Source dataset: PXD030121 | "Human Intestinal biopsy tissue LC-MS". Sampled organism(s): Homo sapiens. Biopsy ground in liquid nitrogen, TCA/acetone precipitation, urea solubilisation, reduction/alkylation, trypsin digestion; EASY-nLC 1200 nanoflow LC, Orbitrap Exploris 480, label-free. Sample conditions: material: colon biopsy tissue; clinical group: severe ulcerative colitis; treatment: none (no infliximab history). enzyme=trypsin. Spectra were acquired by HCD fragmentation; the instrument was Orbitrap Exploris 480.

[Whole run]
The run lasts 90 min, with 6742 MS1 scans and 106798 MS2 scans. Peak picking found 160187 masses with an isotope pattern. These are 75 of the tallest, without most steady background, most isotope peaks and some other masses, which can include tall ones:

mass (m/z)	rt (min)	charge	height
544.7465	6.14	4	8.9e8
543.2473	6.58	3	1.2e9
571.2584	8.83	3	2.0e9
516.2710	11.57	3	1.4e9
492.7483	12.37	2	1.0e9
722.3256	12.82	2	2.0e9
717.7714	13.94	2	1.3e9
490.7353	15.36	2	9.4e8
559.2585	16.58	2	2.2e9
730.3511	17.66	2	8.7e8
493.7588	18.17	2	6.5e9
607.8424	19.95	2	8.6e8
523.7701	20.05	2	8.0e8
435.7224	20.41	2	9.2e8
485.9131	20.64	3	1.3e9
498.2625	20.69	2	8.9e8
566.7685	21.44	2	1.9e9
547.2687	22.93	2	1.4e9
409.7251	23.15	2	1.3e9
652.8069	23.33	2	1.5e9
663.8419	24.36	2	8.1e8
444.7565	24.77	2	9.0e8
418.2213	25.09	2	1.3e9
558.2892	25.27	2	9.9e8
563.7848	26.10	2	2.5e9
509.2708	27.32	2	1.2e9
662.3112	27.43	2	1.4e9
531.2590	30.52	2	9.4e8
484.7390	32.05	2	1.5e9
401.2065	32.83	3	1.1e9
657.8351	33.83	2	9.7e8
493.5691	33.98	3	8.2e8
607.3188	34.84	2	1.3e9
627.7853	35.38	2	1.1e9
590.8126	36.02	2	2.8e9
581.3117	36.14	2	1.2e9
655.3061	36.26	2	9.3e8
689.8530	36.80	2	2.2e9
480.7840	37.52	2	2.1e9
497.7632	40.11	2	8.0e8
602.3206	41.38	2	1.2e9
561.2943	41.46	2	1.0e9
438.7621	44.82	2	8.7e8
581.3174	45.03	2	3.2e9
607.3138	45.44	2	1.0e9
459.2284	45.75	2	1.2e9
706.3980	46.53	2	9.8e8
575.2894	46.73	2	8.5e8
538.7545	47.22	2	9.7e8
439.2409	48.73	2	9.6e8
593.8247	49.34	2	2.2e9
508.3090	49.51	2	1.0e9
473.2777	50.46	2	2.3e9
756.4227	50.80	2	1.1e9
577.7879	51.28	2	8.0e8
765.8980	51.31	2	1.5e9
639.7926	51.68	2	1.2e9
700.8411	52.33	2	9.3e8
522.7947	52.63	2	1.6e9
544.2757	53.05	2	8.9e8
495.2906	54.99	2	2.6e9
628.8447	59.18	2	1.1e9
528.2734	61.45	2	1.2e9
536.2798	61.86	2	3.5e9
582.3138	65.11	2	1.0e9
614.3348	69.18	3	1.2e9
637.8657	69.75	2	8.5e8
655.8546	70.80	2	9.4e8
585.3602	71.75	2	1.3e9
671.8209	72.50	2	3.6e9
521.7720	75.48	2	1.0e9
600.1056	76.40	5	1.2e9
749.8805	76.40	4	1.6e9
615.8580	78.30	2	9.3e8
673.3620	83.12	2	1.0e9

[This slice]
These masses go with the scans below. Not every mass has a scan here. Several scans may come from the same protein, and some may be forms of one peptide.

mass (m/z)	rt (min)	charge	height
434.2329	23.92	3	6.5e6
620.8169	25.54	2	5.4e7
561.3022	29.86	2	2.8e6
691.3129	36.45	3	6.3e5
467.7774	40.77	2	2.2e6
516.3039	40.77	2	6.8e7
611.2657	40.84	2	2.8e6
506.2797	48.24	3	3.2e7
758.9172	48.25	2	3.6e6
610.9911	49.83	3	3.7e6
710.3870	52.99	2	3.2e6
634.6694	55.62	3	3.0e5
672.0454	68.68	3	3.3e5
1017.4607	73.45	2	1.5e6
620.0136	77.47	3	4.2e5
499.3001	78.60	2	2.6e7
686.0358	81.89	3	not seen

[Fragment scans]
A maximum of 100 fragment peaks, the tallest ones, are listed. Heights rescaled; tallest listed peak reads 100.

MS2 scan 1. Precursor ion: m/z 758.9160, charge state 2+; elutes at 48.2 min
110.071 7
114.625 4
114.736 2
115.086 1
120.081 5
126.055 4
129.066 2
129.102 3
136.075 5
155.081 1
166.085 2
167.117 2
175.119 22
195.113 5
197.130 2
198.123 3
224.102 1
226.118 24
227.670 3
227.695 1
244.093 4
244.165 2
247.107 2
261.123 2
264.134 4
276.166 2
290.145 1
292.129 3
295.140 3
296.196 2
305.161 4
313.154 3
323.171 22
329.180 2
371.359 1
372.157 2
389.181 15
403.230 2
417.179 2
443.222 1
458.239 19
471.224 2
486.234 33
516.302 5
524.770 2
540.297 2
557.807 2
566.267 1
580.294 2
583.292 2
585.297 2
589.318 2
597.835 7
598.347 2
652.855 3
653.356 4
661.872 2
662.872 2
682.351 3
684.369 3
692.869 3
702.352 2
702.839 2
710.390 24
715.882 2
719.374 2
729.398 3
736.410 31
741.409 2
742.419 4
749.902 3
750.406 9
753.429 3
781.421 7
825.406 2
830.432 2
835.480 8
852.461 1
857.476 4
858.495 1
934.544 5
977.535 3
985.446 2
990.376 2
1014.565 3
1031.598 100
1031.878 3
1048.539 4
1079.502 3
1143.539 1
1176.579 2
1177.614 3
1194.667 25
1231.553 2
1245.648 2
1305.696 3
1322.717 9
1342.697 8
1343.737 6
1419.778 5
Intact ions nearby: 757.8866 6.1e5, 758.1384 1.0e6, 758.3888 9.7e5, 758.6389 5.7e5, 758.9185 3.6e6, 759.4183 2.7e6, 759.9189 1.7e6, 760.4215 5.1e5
Suggested sequence: PPQYPVVPVHLDR - firm
Source protein: Non-secretory ribonuclease (RNASE2, P10153)
Peak annotations: 110.071: imm(H); 136.075: imm(Y); 167.117: a2; 175.119: y1; 195.113: b2; 197.130: internal PV; 198.123: internal PQ-28; 226.118: internal PQ; 261.123: internal YP; 264.134: internal QY-28; 290.145: y2; 292.129: internal QY; 296.196: internal PVV; 305.161: b3-18; 323.171: b3; 389.181: internal PQY; 403.230: y3; 458.239: a4; 486.234: b4; 516.302: y9^2; 557.807: b10^2; 566.267: b5-17; 583.292: b5; 589.318: y10-17^2; 597.835: y10^2; 652.855: y11-18^2; 653.356: y11-17^2; 661.872: y11^2; 682.351: b6; 684.369: internal PQYPVV; 710.390: y12^2; 719.374: y6-17; 736.410: y6; 749.902: precursor-18^2; 750.406: precursor-17^2; 753.429: a7; 781.421: b7; 835.480: y7; 934.544: y8; 977.535: b9; 1014.565: y9-17; 1031.598: y9; 1194.667: y10; 1305.696: y11-17; 1322.717: y11; 1342.697: b12; 1419.778: y12

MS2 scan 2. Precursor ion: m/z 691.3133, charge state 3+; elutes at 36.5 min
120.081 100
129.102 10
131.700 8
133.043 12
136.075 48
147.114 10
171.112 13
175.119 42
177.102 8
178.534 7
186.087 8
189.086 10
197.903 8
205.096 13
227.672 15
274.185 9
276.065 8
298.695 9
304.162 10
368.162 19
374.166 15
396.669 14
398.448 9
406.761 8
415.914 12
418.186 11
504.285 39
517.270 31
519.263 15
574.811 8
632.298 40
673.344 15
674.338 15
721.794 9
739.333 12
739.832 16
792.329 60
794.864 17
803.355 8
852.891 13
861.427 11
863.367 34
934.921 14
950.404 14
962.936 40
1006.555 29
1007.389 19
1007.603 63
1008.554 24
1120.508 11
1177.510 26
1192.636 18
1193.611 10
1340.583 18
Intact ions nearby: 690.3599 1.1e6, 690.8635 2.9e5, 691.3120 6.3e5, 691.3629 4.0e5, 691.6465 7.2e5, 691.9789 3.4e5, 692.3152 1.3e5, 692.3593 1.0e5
Suggested sequence: FGYVQHYGLGSAC[Carbamidomethyl]DNVER - firm
Source protein: Mitochondrial ribosome-associated GTPase 1 (MTG1, Q9BT17)
Peak annotations: 120.081: imm(F); 133.043: imm(C(cam)); 136.075: imm(Y); 171.112: internal GL; 175.119: y1; 177.102: a2; 205.096: b2; 276.065: internal C[Carbamidomethyl]D; 304.162: y2; 368.162: b3; 396.669: y6^2; 517.270: y4; 632.298: y5; 739.333: y13^2; 739.832: y13^2 isotope; 792.329: y6; 803.355: y14^2; 852.891: y15^2; 863.367: y7; 950.404: y8; 962.936: y17^2; 1120.508: y10; 1177.510: y11; 1340.583: y12

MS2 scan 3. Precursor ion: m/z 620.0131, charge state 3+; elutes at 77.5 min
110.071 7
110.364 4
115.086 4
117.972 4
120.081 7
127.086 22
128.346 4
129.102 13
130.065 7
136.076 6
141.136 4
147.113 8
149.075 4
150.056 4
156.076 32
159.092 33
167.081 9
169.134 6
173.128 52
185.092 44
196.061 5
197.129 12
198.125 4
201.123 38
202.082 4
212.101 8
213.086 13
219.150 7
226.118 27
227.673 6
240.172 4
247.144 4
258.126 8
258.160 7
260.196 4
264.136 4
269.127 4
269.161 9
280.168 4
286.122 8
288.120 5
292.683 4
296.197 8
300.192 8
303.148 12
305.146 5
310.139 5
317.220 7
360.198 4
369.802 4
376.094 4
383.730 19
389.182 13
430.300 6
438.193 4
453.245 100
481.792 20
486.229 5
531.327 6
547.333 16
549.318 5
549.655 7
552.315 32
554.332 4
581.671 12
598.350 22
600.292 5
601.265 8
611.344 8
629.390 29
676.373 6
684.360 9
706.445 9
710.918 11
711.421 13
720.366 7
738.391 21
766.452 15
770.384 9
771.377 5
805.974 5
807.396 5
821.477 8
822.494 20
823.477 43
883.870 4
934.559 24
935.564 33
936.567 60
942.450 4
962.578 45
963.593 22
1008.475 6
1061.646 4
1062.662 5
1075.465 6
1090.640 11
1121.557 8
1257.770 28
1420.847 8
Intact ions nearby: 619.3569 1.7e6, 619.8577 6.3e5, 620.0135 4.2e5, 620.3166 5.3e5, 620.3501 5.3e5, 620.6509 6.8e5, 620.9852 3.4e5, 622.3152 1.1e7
Suggested sequence: DPPQYPVVPVHLDRII - firm
Source protein: Non-secretory ribonuclease (RNASE2, P10153)
Peak annotations: 110.071: imm(H); 136.076: imm(Y); 185.092: a2; 213.086: b2; 296.197: internal PVV; 310.139: b3; 383.730: y6^2; 389.182: internal PQY; 438.193: b4; 481.792: y8^2; 531.327: y9^2; 549.318: y14^3; 549.655: y14^3 isotope; 581.671: y15^3; 601.265: b5; 629.390: y5; 710.918: y12^2; 711.421: y12^2 isotope; 720.366: b13-18^2; 766.452: y6; 823.477: y14^2; 962.578: y8; 1061.646: y9; 1257.770: y11; 1420.847: y12

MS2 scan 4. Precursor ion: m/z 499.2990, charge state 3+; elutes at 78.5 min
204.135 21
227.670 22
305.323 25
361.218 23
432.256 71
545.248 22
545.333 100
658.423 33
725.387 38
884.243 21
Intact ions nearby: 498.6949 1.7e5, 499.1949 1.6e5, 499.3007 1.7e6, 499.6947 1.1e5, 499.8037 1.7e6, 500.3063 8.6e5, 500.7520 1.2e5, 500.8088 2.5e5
Suggested sequence: LAQVSPELLLASVR - good
Source protein: Exportin-T (XPOT, O43592)
Peak annotations: 361.218: y3; 432.256: y4; 545.333: y5; 658.423: y6; 725.387: b7

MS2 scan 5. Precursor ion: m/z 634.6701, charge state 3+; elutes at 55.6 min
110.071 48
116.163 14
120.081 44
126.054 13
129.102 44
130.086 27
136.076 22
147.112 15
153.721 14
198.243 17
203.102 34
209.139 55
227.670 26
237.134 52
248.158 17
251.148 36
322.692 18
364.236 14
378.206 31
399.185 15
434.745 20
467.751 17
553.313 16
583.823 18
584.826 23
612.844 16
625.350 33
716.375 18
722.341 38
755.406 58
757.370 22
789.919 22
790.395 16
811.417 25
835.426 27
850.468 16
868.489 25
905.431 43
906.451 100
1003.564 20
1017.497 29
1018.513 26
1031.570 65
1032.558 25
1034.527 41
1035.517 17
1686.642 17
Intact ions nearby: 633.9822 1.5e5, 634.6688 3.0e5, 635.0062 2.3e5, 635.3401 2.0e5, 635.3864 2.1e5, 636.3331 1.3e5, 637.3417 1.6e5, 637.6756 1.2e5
Suggested sequence: TTAKPQQIQALMDEVTK - firm
Source protein: Methionine--tRNA ligase, cytoplasmic (MARS1, P56192)
Peak annotations: 129.102: y1-18; 130.086: y1-17; 147.112: y1; 203.102: b2; 248.158: y2; 378.206: b7^2; 434.745: b8^2; 722.341: y6; 755.406: b7; 835.426: y7; 850.468: y15^2; 868.489: b8; 906.451: y8; 1017.497: y9-17; 1034.527: y9

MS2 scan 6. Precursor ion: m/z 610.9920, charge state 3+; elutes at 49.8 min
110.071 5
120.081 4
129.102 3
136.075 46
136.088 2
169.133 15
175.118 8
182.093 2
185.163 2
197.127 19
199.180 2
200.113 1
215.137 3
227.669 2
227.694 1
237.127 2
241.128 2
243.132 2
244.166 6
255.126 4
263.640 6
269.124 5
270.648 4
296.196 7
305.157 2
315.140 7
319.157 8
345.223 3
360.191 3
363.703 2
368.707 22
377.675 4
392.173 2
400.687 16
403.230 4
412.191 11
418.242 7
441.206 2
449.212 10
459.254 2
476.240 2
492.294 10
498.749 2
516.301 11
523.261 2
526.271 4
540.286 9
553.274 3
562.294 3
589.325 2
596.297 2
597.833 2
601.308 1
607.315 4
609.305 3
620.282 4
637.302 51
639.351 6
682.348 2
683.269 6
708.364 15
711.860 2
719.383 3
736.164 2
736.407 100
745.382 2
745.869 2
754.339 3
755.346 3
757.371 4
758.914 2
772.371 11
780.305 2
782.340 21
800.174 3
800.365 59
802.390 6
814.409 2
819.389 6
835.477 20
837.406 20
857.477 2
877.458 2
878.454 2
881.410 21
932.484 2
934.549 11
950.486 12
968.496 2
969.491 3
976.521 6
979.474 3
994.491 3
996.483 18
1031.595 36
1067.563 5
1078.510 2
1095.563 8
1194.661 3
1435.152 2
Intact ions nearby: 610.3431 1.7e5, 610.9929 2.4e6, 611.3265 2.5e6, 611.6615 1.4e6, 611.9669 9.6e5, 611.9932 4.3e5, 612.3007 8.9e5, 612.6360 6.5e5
Relative to scan 1, this peptide measures about 314.14 Da heavier. Recurring here: scan 1's y3, y6, y7, y8, y9, y9^2, y10 and y10^2. Moved by the same mass: scan 1's b3 to 637.302 (b5 here), b4 to 800.365 (b6 here), b6 to 996.483 (b8 here), b7 to 1095.563 (b9 here).
Suggested sequence: [Carbamyl]-RDPPQYPVVPVHLDR - good
Source protein: Non-secretory ribonuclease (RNASE2, P10153)
Peak annotations: 110.071: imm(H); 136.075: imm(Y); 169.133: internal PV-28; 175.118: y1; 197.127: internal PV; 200.113: b1; 255.126: b4^2; 270.648: y4^2; 296.196: internal PVV; 315.140: b2; 319.157: b5^2; 360.191: y6-17^2; 368.707: y6^2; 392.173: b6-17^2; 400.687: b6^2; 403.230: y3; 412.191: b3; 418.242: y7^2; 449.212: b7^2; 498.749: b8^2; 516.301: y9^2; 523.261: y4-17; 540.286: y4; 562.294: internal PVHLD; 589.325: y10-17^2; 597.833: y10^2; 609.305: a5; 620.282: b5-17; 637.302: b5; 639.351: y5; 719.383: y6-17; 736.407: y6; 758.914: y13^2; 772.371: a6; 800.365: b6; 835.477: y7; 934.549: y8; 968.496: a8; 996.483: b8; 1031.595: y9; 1067.563: a9; 1095.563: b9; 1194.661: y10

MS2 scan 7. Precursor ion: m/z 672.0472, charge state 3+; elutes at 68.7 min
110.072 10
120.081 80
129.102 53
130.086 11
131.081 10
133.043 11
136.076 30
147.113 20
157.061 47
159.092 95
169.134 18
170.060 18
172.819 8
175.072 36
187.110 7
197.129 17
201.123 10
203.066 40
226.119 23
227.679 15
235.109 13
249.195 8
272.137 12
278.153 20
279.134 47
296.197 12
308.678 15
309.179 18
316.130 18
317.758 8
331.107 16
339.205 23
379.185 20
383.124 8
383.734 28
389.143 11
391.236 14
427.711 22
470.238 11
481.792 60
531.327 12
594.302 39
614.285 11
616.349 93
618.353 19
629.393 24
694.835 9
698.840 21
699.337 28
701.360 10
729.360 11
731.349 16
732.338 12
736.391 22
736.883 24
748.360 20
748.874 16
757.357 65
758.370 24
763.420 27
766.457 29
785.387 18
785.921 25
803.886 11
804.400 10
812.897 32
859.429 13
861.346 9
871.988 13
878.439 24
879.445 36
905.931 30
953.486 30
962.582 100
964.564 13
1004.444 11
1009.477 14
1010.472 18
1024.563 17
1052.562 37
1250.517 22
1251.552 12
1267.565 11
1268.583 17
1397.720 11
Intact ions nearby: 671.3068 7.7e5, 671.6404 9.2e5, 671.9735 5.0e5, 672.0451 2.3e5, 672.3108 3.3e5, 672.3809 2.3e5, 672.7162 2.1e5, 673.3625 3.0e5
Relative to scan 3, this peptide measures about 156.10 Da heavier. Recurring here: that scan's y5, y6, y6^2, y8, y8^2 and y9^2. Shifted by that mass: that scan's b4 to 594.302 (b5 here), b5 to 757.357 (b6 here).
Suggested sequence: RDPPQYPVVPVHLDRII - firm
Source protein: Non-secretory ribonuclease (RNASE2, P10153)
Peak annotations: 110.072: imm(H); 136.076: imm(Y); 272.137: b2; 296.197: internal PVV; 379.185: b6^2; 383.734: y6^2; 427.711: b7^2; 481.792: y8^2; 531.327: y9^2; 594.302: b5; 629.393: y5; 757.357: b6; 766.457: y6; 871.988: y15^2; 953.486: b8; 962.582: y8; 1024.563: a9; 1052.562: b9
Likely co-fragmented peptide: SDWEVKEEMDFPQLMK [z=3] - 147.113: y1; 203.066: b2; 278.153: y2; 389.143: b3; 391.236: y3; 616.349: y5; 763.420: y6; 878.439: y7; 1267.565: y10

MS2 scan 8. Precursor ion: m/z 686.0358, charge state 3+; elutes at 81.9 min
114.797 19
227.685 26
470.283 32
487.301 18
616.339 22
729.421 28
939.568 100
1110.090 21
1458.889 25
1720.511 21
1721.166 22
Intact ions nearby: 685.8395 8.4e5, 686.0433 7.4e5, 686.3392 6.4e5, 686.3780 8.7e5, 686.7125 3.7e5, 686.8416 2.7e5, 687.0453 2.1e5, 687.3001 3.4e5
Suggested sequence: VLTC[Carbamidomethyl]VEGMNLPLLEQAIR - tentative
Source protein: CST complex subunit TEN1 (TEN1, Q86WV5), if the peptide is right
Peak annotations: 470.283: y8^2; 487.301: y4; 616.339: y5; 729.421: y6; 939.568: y8

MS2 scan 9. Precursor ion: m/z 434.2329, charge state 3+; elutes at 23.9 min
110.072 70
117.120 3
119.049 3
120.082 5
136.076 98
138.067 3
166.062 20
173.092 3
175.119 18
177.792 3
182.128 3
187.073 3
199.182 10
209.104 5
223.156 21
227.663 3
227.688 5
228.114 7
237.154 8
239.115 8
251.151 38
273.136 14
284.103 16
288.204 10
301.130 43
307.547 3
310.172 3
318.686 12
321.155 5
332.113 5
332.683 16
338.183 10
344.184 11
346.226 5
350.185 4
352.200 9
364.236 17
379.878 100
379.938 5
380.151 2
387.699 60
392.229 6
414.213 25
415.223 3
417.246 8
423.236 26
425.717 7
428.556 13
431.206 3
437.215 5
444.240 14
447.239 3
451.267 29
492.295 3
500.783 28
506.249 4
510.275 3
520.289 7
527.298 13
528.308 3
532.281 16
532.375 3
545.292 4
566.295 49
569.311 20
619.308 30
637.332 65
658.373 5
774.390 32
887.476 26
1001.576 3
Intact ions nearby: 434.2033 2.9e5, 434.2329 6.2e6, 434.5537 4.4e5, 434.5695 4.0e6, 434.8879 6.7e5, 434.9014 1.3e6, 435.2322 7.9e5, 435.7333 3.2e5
Suggested sequence: YHIIHADIYR - firm
Source protein: Methionine--tRNA ligase, cytoplasmic (MARS1, P56192)
Peak annotations: 110.072: imm(H); 136.076: imm(Y); 175.119: y1; 187.073: internal AD; 209.104: internal HA; 223.156: internal HI-28; 251.151: internal HI; 273.136: a2; 301.130: b2; 321.155: y2-17; 332.683: b5^2; 338.183: y2; 364.236: internal HII; 379.878: y9^3; 387.699: y6^2; 414.213: b3; 425.717: b7^2; 428.556: precursor-17^3; 437.215: internal IHAD; 444.240: y7^2; 451.267: y3; 500.783: y8^2; 527.298: b4; 566.295: y4; 569.311: y9^2; 637.332: y5; 774.390: y6; 887.476: y7

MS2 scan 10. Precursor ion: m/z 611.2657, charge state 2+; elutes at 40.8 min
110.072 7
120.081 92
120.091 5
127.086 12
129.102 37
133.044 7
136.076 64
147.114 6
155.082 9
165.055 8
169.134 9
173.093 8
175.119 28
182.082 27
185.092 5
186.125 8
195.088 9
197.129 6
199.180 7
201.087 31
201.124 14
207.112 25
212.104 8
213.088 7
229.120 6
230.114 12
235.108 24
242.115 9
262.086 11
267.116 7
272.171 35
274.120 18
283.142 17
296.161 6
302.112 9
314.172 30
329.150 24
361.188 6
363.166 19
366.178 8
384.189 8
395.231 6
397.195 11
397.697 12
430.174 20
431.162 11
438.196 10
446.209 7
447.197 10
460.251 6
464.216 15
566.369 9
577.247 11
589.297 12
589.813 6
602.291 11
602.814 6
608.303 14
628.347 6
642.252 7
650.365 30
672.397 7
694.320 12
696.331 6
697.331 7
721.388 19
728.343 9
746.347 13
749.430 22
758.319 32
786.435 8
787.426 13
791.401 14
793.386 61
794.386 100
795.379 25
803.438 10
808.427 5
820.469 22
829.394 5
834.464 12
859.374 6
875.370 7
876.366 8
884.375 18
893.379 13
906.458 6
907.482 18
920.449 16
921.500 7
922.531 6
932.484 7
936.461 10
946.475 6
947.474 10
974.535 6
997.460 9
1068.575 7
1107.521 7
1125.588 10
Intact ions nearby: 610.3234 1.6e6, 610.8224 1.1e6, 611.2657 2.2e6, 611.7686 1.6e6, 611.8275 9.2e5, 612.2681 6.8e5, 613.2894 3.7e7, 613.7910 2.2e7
Suggested sequence: YAQTPANM[Oxidation]FY - firm
Source protein: Non-secretory ribonuclease (RNASE2, P10153)
Peak annotations: 120.081: imm(F); 136.076: imm(Y); 182.082: y1; 207.112: a2; 235.108: b2; 283.142: internal PAN; 329.150: y2; 363.166: b3; 384.189: internal TPAN; 430.174: internal PANM[Oxidation]; 446.209: b4-18; 464.216: b4; 577.247: internal PANM[Oxidation]F; 694.320: y6-64; 728.343: b7-18; 746.347: b7; 758.319: y6; 859.374: y7; 875.370: b8-18; 893.379: b8

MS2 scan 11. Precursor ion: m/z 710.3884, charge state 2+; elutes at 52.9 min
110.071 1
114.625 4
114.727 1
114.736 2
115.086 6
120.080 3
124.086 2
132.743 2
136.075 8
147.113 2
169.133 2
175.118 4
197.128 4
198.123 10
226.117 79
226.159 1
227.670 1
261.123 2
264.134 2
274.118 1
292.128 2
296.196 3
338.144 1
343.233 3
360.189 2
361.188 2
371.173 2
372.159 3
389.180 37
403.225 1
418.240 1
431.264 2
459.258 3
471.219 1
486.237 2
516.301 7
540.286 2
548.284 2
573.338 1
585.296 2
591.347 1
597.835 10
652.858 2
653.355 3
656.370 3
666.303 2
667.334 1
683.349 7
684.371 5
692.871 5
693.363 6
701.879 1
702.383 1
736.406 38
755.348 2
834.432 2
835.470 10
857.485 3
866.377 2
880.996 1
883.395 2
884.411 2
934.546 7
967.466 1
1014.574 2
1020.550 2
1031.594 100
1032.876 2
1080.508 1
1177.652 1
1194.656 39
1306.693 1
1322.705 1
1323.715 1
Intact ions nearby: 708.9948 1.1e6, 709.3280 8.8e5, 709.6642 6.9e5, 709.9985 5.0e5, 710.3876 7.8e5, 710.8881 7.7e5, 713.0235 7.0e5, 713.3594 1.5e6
Relative to scan 1, this peptide measures about 97.06 Da lighter. The peaks in common include that scan's y6, y7, y8, y9, y9^2, y10, y10^2 and y11. Moved by the same mass: scan 1's b3 to 226.117 (b2 here), b4 to 389.180 (b3 here), b5 to 486.237 (b4 here), b6 to 585.296 (b5 here), b7 to 684.371 (b6 here).
Suggested sequence: PQYPVVPVHLDR - firm
Source protein: Non-secretory ribonuclease (RNASE2, P10153)
Peak annotations: 110.071: imm(H); 136.075: imm(Y); 169.133: internal PV-28; 175.118: y1; 197.128: internal PV; 198.123: a2; 226.117: b2; 261.123: internal YP; 264.134: internal QY-28; 292.128: internal QY; 296.196: internal PVV; 360.189: y6-17^2; 361.188: a3; 371.173: b3-18; 372.159: b3-17; 389.180: b3; 403.225: y3; 418.240: y7^2; 459.258: y8-17^2; 486.237: b4; 516.301: y9^2; 540.286: y4; 585.296: b5; 597.835: y10^2; 652.858: y11-18^2; 653.355: y11-17^2; 656.370: a6; 667.334: b6-17; 684.371: b6; 701.879: precursor-17^2; 702.383: precursor-17^2 isotope; 736.406: y6; 835.470: y7; 934.546: y8; 1014.574: y9-17; 1031.594: y9; 1194.656: y10; 1322.705: y11; 1323.715: y11 isotope

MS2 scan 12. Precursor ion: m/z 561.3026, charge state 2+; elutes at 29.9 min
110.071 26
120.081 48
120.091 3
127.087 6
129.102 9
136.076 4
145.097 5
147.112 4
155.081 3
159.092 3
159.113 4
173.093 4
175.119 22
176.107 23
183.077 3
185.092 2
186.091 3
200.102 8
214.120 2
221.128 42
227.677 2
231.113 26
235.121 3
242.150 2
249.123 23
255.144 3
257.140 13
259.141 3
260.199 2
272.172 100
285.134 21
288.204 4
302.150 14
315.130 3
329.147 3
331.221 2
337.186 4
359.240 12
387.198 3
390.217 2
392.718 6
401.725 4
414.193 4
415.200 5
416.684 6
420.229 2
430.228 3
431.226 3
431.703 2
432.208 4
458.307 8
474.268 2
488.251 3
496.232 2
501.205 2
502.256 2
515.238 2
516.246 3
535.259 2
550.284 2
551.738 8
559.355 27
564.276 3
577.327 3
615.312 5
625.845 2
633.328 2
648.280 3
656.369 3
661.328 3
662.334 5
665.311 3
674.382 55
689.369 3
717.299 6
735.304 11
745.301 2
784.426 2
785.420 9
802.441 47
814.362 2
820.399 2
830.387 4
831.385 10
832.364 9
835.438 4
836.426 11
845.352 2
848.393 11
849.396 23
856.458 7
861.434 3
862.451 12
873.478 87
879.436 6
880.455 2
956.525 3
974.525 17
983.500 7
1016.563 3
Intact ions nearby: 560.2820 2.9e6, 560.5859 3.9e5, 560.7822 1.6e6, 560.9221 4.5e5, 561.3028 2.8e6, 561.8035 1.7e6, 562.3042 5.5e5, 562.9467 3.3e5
Suggested sequence: FTAQDTVAIR - firm
Source protein: GTPase IMAP family member 5 (GIMAP5, Q96F15)
Peak annotations: 120.081: imm(F); 145.097: internal TA-28; 155.081: internal TA-18; 173.093: internal TA; 175.119: y1; 200.102: internal AQ; 221.128: a2; 231.113: b2-18; 249.123: b2; 288.204: y2; 302.150: b3-18; 315.130: internal AQD; 359.240: y3; 392.718: y7-18^2; 401.725: y7^2; 458.307: y4; 559.355: y5; 656.369: y6-18; 674.382: y6; 784.426: y7-18; 785.420: y7-17; 802.441: y7; 856.458: y8-17; 873.478: y8; 974.525: y9
Likely co-fragmented peptide: YEHASFIPSC[Carbamidomethyl]TPDR [z=3] - 387.198: y3; 648.280: y5; 735.304: b6; 832.364: y7; 848.393: b7

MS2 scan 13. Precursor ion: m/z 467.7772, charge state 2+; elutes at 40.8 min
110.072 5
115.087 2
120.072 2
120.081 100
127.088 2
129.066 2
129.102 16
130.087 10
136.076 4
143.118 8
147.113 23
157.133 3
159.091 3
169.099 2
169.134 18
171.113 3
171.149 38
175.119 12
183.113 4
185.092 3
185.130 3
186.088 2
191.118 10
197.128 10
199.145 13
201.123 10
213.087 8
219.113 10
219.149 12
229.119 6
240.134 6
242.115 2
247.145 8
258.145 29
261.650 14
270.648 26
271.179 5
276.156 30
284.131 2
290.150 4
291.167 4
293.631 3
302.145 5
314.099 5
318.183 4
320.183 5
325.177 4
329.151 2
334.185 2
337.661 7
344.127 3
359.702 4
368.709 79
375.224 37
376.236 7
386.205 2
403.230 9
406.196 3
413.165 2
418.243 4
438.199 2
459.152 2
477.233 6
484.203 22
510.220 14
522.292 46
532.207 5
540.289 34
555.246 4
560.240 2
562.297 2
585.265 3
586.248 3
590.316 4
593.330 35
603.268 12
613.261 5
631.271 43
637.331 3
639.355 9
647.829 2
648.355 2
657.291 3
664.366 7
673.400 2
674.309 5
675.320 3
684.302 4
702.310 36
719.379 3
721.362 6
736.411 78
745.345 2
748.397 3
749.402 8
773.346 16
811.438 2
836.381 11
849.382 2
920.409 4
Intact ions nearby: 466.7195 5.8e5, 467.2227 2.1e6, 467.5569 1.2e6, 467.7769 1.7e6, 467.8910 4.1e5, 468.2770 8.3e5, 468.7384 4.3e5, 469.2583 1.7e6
Compared with scan 11, this peptide measures about 485.22 Da lighter. Recurring here: that scan's y1, y3, y4, y6 and y7^2. Shifted by that mass: scan 11's b6 to 199.145 (b2 here).
Suggested sequence: VVPVHLDR - firm
Source protein: Non-secretory ribonuclease (RNASE2, P10153)
Peak annotations: 110.072: imm(H); 171.149: a2; 175.119: y1; 199.145: b2; 270.648: y4^2; 290.150: y2; 320.183: y5^2; 359.702: y6-18^2; 368.709: y6^2; 386.205: y3-17; 403.230: y3; 418.243: y7^2; 540.289: y4; 562.297: internal PVHLD; 639.355: y5; 719.379: y6-17; 736.411: y6

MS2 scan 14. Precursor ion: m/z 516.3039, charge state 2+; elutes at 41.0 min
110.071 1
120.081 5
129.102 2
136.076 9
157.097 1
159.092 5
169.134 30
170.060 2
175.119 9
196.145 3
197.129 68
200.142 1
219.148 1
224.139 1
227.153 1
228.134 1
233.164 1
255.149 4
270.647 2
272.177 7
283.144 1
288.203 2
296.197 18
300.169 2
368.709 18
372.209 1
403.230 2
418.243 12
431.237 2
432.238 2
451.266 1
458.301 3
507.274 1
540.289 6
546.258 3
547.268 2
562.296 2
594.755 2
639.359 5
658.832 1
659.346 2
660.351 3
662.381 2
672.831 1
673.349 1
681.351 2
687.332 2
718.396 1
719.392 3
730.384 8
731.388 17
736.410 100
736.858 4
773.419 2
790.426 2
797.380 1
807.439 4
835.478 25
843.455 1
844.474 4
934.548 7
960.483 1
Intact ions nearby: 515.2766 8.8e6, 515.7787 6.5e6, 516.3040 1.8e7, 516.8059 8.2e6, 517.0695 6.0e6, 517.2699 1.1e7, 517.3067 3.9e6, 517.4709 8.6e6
Relative to scan 13, the neutral mass is about 97.05 Da heavier. The two peak together, so the shorter may have broken off the longer in the ion source. Recurring here: scan 13's y1, y3, y4, y4^2, y5, y6, y6^2 and y7^2. Shifted by that mass: scan 13's b2 to 296.197 (b3 here).
Suggested sequence: PVVPVHLDR - firm
Source protein: Non-secretory ribonuclease (RNASE2, P10153)
Peak annotations: 110.071: imm(H); 169.134: a2; 175.119: y1; 197.129: b2; 270.647: y4^2; 296.197: b3; 368.709: y6^2; 403.230: y3; 418.243: y7^2; 540.289: y4; 562.296: internal PVHLD; 639.359: y5; 718.396: y6-18; 736.410: y6; 835.478: y7; 934.548: y8

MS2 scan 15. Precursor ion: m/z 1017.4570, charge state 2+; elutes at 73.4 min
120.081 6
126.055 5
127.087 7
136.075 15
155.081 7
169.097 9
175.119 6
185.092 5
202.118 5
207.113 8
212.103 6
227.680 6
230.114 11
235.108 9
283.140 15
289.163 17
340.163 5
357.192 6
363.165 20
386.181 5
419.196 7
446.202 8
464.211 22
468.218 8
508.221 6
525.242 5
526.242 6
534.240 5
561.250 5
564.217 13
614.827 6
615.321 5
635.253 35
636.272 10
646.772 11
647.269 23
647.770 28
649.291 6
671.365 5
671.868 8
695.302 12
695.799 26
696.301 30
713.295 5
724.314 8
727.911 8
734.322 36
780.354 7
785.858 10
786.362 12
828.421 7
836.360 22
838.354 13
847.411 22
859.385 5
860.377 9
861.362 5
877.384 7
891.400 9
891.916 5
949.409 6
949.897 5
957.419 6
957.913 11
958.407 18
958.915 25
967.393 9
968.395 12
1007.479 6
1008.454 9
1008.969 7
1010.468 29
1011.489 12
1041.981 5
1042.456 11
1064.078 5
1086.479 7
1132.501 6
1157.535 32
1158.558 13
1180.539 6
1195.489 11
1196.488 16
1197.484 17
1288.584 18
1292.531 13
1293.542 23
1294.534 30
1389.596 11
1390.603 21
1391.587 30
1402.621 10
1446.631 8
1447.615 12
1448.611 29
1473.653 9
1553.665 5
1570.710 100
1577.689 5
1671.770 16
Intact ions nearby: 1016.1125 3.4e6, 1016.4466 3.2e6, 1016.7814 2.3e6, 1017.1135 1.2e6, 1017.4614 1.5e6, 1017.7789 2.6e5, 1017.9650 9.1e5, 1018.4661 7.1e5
Relative to scan 10, this peptide measures about 812.38 Da heavier. Recurring here: that scan's b2, b3 and b4. Shifted by that mass: that scan's y6 to 1570.710 (y13 here), y7 to 1671.770 (y14 here).
Suggested sequence: YAQTPANMFYIVAC[Carbamidomethyl]DNR - firm
Source protein: Non-secretory ribonuclease (RNASE2, P10153)
Peak annotations: 120.081: imm(F); 136.075: imm(Y); 169.097: internal PA; 175.119: y1; 202.118: internal QT-28; 207.113: a2; 212.103: internal QT-18; 230.114: internal QT; 235.108: b2; 283.140: internal PAN; 289.163: y2; 363.165: b3; 386.181: y3-18; 446.202: b4-18; 464.211: b4; 561.250: internal PANMF; 564.217: y4; 635.253: y5; 636.272: y10-17^2; 724.314: internal PANMFY; 734.322: y6; 785.858: y13^2; 786.362: y13^2 isotope; 847.411: y7; 877.384: b8; 891.400: y15-18^2; 1008.454: precursor-18^2; 1010.468: y8; 1157.535: y9; 1288.584: y10; 1402.621: y11; 1473.653: y12; 1553.665: y13-17; 1570.710: y13; 1671.770: y14

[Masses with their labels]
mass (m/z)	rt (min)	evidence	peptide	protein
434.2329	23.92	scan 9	YHIIHADIYR	MARS1
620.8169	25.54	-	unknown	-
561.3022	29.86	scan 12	FTAQDTVAIR	GIMAP5
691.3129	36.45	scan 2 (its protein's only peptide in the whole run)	FGYVQHYGLGSAC[Carbamidomethyl]DNVER	MTG1 (rests on one peptide)
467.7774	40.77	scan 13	VVPVHLDR	RNASE2
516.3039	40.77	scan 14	PVVPVHLDR	RNASE2
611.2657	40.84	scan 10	YAQTPANM[Oxidation]FY	RNASE2
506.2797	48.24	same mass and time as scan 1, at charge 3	PPQYPVVPVHLDR	RNASE2
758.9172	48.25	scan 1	PPQYPVVPVHLDR	RNASE2
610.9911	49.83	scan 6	[Carbamyl]-RDPPQYPVVPVHLDR	RNASE2
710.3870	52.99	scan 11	PQYPVVPVHLDR	RNASE2
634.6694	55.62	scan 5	TTAKPQQIQALMDEVTK	MARS1
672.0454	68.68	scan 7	RDPPQYPVVPVHLDRII	RNASE2
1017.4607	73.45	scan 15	YAQTPANMFYIVAC[Carbamidomethyl]DNR	RNASE2
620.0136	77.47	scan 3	DPPQYPVVPVHLDRII	RNASE2
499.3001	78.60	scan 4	LAQVSPELLLASVR	XPOT
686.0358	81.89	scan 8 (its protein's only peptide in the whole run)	VLTC[Carbamidomethyl]VEGMNLPLLEQAIR (uncertain)	TEN1, if the peptide is right (rests on one peptide)

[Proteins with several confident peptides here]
- Scans 1, 3, 6, 7, 10, 11, 13, 14 and 15: 9 peptides of Non-secretory ribonuclease (RNASE2, P10153). These scans cover residues 125-141 and 145-161 of its 161 residues.
- Scans 5 and 9: 2 peptides of Methionine--tRNA ligase, cytoplasmic (MARS1, P56192). These scans cover residues 336-345 and 835-851 of its 900 residues.